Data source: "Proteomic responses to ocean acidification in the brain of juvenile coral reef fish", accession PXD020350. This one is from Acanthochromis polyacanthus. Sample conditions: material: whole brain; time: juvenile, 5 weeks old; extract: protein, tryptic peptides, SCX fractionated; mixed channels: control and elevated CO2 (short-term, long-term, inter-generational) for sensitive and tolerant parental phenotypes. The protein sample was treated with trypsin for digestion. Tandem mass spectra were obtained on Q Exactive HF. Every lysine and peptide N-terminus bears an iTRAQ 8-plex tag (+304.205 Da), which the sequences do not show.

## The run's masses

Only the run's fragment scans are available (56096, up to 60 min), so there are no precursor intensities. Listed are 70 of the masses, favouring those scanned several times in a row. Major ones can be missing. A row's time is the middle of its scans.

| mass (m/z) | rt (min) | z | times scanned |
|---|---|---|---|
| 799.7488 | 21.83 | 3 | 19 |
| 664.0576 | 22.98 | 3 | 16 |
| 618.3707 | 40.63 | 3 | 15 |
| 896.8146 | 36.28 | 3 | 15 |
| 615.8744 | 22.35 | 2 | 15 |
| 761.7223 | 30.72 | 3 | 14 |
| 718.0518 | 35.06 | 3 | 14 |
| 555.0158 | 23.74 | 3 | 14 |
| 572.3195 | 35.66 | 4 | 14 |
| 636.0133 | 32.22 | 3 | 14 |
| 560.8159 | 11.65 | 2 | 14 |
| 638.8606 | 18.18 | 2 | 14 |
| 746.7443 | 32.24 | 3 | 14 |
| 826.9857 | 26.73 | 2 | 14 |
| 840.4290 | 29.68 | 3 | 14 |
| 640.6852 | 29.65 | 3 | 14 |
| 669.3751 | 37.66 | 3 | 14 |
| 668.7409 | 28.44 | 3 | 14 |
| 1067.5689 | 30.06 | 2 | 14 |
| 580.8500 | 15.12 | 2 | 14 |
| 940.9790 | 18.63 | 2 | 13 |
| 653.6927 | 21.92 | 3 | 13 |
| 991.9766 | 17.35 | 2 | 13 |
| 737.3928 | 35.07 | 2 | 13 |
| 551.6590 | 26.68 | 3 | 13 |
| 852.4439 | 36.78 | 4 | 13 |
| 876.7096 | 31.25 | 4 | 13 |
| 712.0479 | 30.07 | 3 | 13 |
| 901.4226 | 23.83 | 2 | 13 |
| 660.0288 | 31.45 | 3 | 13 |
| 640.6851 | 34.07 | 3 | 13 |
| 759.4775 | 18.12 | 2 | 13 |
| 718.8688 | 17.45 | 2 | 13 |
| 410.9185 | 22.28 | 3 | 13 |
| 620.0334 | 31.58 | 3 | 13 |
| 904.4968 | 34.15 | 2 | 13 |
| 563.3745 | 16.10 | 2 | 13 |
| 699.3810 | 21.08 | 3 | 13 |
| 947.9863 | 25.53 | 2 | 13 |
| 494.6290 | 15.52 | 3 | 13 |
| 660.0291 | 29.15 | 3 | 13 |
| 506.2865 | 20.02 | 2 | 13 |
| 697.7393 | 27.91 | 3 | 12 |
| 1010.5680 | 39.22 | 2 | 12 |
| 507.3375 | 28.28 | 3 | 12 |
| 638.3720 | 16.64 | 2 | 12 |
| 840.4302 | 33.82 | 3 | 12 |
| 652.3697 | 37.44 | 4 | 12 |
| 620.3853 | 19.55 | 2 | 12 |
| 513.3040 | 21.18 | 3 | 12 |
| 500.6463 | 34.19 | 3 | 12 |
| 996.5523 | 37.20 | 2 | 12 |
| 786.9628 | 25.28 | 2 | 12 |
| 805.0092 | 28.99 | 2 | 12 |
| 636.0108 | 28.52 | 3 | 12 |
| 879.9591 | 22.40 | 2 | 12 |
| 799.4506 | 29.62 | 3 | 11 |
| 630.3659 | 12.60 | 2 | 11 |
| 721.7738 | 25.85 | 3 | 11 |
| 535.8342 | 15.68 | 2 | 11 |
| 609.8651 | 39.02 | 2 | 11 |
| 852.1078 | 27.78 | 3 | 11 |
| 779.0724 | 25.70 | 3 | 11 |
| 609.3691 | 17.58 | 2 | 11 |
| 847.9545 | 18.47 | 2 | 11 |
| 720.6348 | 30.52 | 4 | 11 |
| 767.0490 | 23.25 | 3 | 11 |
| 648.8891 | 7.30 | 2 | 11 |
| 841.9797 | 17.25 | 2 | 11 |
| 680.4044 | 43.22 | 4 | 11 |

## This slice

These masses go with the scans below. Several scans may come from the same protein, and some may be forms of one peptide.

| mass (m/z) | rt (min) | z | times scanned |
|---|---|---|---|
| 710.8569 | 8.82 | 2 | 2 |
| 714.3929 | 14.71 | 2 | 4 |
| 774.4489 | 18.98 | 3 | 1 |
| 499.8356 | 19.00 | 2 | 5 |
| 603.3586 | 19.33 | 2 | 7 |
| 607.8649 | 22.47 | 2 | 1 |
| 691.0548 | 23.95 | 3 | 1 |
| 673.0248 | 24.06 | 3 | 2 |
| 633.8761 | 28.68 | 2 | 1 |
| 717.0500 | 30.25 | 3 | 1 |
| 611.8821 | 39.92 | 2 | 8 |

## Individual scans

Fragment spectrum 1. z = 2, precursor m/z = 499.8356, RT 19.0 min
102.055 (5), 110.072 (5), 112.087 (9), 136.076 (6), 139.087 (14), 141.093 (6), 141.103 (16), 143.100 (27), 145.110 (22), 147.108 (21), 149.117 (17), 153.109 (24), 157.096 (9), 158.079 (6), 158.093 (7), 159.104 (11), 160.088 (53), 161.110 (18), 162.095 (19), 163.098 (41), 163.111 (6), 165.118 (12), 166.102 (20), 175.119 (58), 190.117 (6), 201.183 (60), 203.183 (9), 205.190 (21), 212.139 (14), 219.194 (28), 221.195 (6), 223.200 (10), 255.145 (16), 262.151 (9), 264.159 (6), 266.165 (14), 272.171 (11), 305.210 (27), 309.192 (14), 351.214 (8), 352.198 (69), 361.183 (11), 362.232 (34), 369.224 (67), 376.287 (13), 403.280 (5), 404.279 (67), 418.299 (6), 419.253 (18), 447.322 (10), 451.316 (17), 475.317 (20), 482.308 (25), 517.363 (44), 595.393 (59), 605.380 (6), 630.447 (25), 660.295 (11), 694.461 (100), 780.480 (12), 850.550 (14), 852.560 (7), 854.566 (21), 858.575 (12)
Peak labels: none made
ID: unidentified

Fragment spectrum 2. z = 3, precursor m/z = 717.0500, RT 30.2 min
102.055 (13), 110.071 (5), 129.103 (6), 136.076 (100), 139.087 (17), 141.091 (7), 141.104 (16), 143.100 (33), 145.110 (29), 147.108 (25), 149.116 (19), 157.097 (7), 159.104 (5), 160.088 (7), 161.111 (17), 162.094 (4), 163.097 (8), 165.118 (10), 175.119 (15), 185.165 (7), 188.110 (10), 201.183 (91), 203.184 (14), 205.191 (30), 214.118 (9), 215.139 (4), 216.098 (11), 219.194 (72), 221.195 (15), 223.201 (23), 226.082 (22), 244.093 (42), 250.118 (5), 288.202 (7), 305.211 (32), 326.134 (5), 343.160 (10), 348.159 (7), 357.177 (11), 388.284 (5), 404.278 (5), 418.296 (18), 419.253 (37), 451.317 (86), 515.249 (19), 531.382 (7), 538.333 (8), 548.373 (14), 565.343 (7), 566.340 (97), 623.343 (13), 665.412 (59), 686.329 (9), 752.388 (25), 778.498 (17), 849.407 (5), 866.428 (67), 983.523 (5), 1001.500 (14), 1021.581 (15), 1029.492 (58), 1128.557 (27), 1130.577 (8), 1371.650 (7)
Peak labels: 136.076 imm(Y), 566.340 y2, 451.317 y1, 866.428 b5, 665.412 y3, 1029.492 b6, 244.093 int EN, 419.253 b1, 305.211 cleaved tag, 1128.557 b7, 752.388 b4, 226.082 int EN-H2O, 778.498 y4, 1021.581 y6, 1001.500 a6, 623.343 b3, 102.055 imm(E), 216.098 int EN-CO, 357.177 int NEL, 343.160 int VNE, 214.118 int VN, 538.333 a2, 1371.650 b9, 849.407 b5-NH3
ID: NFGENYVNELVDK
Estimated confidence: near certain, 99%
Also possible: none

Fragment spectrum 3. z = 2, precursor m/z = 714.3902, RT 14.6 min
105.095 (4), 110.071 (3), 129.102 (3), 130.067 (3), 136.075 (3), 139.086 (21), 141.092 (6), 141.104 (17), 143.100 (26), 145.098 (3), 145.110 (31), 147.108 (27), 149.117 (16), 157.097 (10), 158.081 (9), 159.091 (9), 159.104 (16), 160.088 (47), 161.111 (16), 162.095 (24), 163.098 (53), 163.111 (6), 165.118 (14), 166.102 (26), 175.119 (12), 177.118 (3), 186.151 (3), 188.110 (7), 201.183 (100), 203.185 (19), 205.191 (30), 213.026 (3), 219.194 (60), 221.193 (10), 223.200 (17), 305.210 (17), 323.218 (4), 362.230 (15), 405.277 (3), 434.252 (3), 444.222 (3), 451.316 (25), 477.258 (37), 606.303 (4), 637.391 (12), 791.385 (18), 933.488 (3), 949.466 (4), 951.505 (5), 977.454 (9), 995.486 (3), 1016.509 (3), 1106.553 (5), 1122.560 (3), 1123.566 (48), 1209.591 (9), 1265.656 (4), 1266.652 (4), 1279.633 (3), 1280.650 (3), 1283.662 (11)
Peak labels: 477.258 b2, 451.316 y1, 791.385 b5, 305.210 cleaved tag, 362.230 b1, 637.391 y2, 159.091 imm(W), 977.454 b6, 951.505 y5, 606.303 b3, 949.466 a6, 933.488 y5-H2O
ID: GDEGQWK
Estimated confidence: very likely, 90%
Also possible: none

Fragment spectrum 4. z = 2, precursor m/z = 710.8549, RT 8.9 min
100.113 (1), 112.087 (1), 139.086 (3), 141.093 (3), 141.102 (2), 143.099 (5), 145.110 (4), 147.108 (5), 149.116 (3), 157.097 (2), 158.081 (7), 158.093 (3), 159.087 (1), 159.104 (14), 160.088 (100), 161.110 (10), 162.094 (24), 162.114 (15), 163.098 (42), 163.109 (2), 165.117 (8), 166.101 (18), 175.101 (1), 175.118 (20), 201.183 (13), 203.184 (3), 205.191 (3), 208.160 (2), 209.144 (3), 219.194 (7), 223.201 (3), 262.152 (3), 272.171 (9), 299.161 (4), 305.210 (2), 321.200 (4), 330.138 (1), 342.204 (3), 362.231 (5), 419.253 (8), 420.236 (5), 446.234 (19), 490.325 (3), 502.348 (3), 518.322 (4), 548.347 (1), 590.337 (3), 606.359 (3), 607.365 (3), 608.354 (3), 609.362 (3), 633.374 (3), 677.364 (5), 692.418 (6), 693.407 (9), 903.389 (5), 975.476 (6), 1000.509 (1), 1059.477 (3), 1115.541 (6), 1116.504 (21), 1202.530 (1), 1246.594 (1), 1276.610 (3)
Peak labels: 175.118 y1, 446.234 y4, 419.253 b2, 975.476 b10, 903.389 y11, 362.231 b1, 518.322 b3, 490.325 a3, 1059.477 y13, 158.093 y1-NH3, 305.210 cleaved tag, 112.087 imm(R-NH3), 1246.594 b13, 330.138 y3-NH3
ID: GGVGGGGGGDVGDR
Estimated confidence: very likely, 90%
Also possible: none

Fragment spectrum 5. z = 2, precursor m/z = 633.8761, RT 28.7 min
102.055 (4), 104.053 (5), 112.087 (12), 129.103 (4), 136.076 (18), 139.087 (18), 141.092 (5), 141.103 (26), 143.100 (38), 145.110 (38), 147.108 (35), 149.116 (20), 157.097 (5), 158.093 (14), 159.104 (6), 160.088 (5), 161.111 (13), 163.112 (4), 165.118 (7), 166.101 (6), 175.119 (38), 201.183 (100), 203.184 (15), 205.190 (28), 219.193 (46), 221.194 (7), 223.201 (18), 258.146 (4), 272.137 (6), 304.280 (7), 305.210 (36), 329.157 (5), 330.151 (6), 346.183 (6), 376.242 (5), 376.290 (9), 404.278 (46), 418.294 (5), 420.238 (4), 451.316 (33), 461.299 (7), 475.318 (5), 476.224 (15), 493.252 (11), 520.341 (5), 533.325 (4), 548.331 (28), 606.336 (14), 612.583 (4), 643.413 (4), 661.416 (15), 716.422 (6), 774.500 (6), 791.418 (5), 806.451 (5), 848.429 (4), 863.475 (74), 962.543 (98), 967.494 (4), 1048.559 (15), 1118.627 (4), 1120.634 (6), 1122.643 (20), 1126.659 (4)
Peak labels: 863.475 y8, 404.278 b1, 175.119 y1, 305.210 cleaved tag, 548.331 b3, 476.224 y4-NH3, 661.416 b4, 158.093 y1-NH3, 606.336 y5, 112.087 imm(R-NH3), 493.252 y4, 376.290 a1, 461.299 b2, 272.137 y2-NH3, 346.183 y3, 774.500 b5, 329.157 y3-NH3, 520.341 a3, 806.451 y7, 643.413 b4-H2O, 258.146 int GSI
ID: VGSIIFGNR
Estimated confidence: near certain, 99%
Also possible: none

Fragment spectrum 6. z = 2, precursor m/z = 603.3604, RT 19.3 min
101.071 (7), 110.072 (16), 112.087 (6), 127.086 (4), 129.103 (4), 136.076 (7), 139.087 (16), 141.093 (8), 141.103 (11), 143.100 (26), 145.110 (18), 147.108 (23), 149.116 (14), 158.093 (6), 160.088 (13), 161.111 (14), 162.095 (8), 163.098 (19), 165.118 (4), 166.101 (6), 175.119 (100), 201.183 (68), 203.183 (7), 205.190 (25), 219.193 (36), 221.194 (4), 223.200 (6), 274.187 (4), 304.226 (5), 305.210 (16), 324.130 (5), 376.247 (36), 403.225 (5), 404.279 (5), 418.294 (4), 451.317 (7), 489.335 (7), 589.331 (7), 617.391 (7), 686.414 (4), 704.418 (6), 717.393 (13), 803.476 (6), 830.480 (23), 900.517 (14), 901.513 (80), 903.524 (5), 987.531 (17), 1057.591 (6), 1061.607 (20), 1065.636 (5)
Peak labels: 175.119 y1, 376.247 b1, 830.480 y7, 305.210 cleaved tag, 717.393 y6, 101.071 imm(Q), 617.391 b3, 589.331 y5, 489.335 b2, 158.093 y1-NH3, 704.418 b4, 112.087 imm(R-NH3), 403.225 y3, 686.414 b4-H2O
ID: ALQSVVER
Estimated confidence: near certain, 99%
Also possible: none

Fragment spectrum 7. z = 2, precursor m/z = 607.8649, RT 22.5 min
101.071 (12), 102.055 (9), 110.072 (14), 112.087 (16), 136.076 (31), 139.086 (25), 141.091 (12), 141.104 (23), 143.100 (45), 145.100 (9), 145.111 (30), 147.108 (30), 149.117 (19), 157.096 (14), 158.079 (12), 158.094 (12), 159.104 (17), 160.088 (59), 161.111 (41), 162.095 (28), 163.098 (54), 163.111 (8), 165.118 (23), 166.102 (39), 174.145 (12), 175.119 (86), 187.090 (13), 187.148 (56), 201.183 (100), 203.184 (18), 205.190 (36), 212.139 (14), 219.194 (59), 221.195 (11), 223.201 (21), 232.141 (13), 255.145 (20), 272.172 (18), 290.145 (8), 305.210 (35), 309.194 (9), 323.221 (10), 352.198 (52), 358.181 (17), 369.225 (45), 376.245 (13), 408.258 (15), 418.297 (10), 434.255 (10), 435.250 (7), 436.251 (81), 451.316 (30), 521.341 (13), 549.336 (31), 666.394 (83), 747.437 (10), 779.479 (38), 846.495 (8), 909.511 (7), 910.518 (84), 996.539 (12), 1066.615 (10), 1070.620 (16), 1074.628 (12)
Peak labels: 175.119 y1, 666.394 y6, 436.251 b1, 352.198 y3-NH3, 369.225 y3, 779.479 y7, 305.210 cleaved tag, 549.336 b2, 255.145 y2-NH3, 272.172 y2, 112.087 imm(R-NH3), 408.258 a1, 521.341 a2, 158.094 y1-NH3, 747.437 b4
ID: MLPTVPPR
Estimated confidence: near certain, 99%
Also possible: none

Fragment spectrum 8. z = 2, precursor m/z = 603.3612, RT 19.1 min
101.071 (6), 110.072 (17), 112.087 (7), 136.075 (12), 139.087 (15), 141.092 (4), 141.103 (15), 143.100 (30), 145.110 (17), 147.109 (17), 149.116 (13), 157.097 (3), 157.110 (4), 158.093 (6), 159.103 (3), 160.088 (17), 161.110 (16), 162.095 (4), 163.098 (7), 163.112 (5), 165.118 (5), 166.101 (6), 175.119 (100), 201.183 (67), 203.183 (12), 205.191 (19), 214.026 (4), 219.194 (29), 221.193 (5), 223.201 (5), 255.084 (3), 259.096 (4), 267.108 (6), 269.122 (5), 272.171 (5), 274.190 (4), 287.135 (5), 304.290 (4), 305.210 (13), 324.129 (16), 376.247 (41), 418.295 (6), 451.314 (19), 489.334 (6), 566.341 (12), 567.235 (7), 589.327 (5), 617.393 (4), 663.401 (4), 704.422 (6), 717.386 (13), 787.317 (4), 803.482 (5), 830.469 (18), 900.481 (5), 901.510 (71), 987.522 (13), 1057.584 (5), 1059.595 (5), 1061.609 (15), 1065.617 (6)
Same precursor as scan 6 and at about the same time. Shared peaks include that scan's b1, b2, b3, b4, y1, y5, y6 and y7.
Peak labels: 175.119 y1, 376.247 b1, 830.469 y7, 717.386 y6, 305.210 cleaved tag, 112.087 imm(R-NH3), 158.093 y1-NH3, 704.422 b4, 489.334 b2, 101.071 imm(Q), 589.327 y5, 287.135 y2-NH3, 803.482 b5, 617.393 b3, 157.110 y1-H2O
ID: ALQSVVER
Estimated confidence: near certain, 99%
Also possible: none

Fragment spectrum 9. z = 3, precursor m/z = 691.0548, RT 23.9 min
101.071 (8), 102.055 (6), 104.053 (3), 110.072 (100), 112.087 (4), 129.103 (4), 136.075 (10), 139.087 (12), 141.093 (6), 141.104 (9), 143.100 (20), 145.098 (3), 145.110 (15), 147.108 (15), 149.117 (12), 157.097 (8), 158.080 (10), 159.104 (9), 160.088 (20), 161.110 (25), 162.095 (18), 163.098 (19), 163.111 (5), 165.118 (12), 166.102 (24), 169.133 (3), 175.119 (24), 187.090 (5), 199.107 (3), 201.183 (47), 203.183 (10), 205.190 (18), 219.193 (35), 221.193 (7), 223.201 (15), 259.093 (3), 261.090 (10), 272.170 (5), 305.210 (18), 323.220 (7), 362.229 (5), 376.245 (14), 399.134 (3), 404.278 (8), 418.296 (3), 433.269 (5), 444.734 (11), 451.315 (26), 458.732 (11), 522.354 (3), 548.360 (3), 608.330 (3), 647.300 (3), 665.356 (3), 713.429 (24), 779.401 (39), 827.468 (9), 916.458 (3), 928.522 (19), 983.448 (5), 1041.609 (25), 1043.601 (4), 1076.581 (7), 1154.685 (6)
Peak labels: 110.072 imm(H), 779.401 b5, 1041.609 y9, 175.119 y1, 713.429 y6, 928.522 y8, 305.210 cleaved tag, 376.245 b1, 458.732 b6^2, 827.468 y7, 101.071 imm(Q), 1154.685 y10, 112.087 imm(R-NH3), 104.053 imm(M), 916.458 b6, 665.356 b4, 608.330 b3
ID: ATMGNHLLTNPVLQTR via the M+1 peak
Estimated confidence: near certain, 99%
Also possible: none

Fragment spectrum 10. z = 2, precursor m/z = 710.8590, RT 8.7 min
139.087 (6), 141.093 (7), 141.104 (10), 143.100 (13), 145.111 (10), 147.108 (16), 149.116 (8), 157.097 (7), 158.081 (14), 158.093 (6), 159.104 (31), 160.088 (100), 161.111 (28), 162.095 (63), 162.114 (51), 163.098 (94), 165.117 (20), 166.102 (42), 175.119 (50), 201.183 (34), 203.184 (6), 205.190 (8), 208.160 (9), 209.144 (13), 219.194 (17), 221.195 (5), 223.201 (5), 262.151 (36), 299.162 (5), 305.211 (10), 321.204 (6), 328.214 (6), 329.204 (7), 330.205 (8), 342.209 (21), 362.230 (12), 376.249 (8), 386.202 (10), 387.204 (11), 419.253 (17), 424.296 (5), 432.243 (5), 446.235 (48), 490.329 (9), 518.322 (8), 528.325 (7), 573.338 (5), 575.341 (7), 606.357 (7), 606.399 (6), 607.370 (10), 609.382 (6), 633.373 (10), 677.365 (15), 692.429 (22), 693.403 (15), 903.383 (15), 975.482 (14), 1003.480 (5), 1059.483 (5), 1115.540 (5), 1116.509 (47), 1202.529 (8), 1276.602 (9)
The same precursor as scan 4 and at about the same time. Recurring here: scan 4's b1, b2, b3, b10, y1, y4, y11 and y13.
Peak labels: 175.119 y1, 446.235 y4, 419.253 b2, 903.383 y11, 975.482 b10, 362.230 b1, 305.211 cleaved tag, 490.329 a3, 518.322 b3, 575.341 b4, 158.093 y1-NH3, 1059.483 y13
ID: GGVGGGGGGDVGDR
Estimated confidence: very likely, 90%
Also possible: none

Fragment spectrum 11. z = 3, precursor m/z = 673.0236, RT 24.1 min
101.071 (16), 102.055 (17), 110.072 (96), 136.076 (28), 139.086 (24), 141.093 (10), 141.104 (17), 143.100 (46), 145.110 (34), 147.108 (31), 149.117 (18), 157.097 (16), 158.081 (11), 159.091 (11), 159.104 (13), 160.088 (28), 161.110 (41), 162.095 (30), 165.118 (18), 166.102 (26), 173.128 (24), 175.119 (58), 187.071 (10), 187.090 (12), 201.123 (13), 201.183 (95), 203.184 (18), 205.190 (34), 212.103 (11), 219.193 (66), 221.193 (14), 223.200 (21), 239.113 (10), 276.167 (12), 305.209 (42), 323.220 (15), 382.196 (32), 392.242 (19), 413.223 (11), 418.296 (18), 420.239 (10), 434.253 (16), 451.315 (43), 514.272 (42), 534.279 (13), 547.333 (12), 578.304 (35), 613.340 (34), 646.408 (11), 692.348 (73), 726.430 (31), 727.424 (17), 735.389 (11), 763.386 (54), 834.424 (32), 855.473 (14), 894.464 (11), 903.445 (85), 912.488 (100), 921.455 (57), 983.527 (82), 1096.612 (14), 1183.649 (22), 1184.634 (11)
Peak labels: 912.488 y8, 110.072 imm(H), 903.445 b7-H2O, 983.527 y9, 692.348 b4, 175.119 y1, 921.455 b7, 763.386 b5, 305.209 cleaved tag, 514.272 y4, 578.304 b3, 613.340 y5, 834.424 b6, 726.430 y6, 173.128 int SI-CO, 1183.649 y11, 392.242 b1, 102.055 imm(E), 1096.612 y10, 855.473 y7, 201.123 int SI, 276.167 y2, 413.223 y3, 735.389 a5, 239.113 int TH, 187.071 int GE
ID: SGENAASIAGELVTHTR
Estimated confidence: near certain, 99%
Also possible: none

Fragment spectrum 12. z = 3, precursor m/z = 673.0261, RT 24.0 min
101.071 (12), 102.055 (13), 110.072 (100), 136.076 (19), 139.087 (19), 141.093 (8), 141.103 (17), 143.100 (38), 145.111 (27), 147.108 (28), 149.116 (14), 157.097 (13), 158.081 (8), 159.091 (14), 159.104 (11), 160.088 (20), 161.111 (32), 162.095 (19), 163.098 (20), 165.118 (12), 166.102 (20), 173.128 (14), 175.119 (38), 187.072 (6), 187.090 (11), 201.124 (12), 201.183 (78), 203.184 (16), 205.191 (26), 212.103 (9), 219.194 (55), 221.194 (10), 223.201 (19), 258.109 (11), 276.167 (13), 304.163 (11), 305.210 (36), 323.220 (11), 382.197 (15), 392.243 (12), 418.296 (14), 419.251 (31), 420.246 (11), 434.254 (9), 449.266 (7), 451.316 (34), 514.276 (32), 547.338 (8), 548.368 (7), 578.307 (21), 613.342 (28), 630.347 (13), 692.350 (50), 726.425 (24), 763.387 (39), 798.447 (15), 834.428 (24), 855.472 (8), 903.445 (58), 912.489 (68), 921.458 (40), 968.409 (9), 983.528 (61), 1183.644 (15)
The same precursor as scan 11 and at about the same time. Shared peaks include that scan's y2, y4, y5, y6, y7, y8, y9 and y11.
Peak labels: 110.072 imm(H), 912.489 y8, 983.528 y9, 903.445 b7-H2O, 692.350 b4, 921.458 b7, 763.387 b5, 175.119 y1, 305.210 cleaved tag, 514.276 y4, 613.342 y5, 726.425 y6, 834.428 b6, 578.307 b3, 1183.644 y11, 173.128 int SI-CO, 102.055 imm(E), 276.167 y2, 201.124 int SI, 392.243 b1, 258.109 int AGE, 855.472 y7, 449.266 b2, 187.072 int GE
ID: SGENAASIAGELVTHTR
Estimated confidence: near certain, 99%
Also possible: none

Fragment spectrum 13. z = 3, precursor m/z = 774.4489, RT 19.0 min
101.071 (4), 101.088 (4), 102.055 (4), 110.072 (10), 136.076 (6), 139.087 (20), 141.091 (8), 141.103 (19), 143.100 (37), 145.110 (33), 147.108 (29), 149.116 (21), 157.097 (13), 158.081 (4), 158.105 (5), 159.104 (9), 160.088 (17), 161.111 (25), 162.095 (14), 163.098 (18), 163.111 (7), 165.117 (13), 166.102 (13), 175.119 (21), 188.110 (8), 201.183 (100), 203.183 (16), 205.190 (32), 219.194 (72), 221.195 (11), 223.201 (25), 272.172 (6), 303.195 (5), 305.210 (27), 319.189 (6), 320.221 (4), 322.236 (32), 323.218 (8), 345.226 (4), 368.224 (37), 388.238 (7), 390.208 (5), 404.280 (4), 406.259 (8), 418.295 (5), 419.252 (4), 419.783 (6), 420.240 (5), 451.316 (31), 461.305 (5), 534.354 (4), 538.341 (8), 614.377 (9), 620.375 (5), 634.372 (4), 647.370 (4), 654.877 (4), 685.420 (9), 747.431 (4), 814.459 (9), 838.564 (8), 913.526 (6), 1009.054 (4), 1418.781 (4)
Peak labels: 451.316 y1, 305.210 cleaved tag, 814.459 y4, 614.377 y2, 685.420 y3, 406.259 b1, 838.564 b2, 419.783 b2^2, 136.076 imm(Y), 913.526 y5, 1418.781 y10-CH4SO, 654.877 b6^2, 102.055 imm(E)
ID: TKPPEM(+15.99)VVEAYK via the M+1 peak
Estimated confidence: very likely, 90%
Also possible: none

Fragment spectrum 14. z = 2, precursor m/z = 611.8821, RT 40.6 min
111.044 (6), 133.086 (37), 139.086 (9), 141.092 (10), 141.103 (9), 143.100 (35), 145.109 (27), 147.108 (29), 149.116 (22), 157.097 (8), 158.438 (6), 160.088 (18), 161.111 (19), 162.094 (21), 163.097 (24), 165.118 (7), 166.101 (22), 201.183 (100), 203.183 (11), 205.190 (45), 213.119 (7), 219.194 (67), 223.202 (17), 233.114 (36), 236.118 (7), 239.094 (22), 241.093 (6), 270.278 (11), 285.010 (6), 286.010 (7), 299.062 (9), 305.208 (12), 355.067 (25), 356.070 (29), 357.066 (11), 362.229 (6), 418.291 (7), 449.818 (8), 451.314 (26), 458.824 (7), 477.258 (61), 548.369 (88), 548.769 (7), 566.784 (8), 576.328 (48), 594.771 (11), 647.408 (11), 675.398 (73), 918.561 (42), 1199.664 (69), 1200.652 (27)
Peak labels: none made
ID: unassigned

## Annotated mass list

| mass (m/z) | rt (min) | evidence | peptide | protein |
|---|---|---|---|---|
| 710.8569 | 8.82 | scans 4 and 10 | GGVGGGGGGDVGDR | Adhesion G protein-coupled receptor L1a (A0A3Q1GSN6) |
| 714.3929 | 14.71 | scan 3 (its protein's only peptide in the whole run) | GDEGQWK | Poly [ADP-ribose] polymerase (A0A3Q1EQP2) (rests on one peptide) |
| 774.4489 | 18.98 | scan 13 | TKPPEM(+15.99)VVEAYK via the M+1 peak | PROSC |
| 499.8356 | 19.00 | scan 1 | unknown | - |
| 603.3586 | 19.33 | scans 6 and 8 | ALQSVVER | PROSC |
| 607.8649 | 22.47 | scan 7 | MLPTVPPR | PROSC |
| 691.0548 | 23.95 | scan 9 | ATMGNHLLTNPVLQTR via the M+1 peak | Adhesion G protein-coupled receptor L1a (A0A3Q1GSN6) |
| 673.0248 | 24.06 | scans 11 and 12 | SGENAASIAGELVTHTR | Adhesion G protein-coupled receptor L1a (A0A3Q1GSN6) |
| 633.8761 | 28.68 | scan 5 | VGSIIFGNR | PROSC |
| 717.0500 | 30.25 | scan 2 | NFGENYVNELVDK | PROSC |
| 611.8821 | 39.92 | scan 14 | unknown | - |

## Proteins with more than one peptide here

- Scans 2, 5, 6, 7, 8 and 13: 5 peptides of Pyridoxal phosphate homeostasis protein (PROSC, A0A3Q1ETS8). These scans cover residues 13-20, 31-38, 45-56, 61-73 and 241-249 of its 294 residues.
- Scans 4, 9, 10, 11 and 12: 3 peptides of Adhesion G protein-coupled receptor L1a (A0A3Q1GSN6). These scans cover residues 539-555, 1176-1191 and 1315-1328 of its 1525 residues.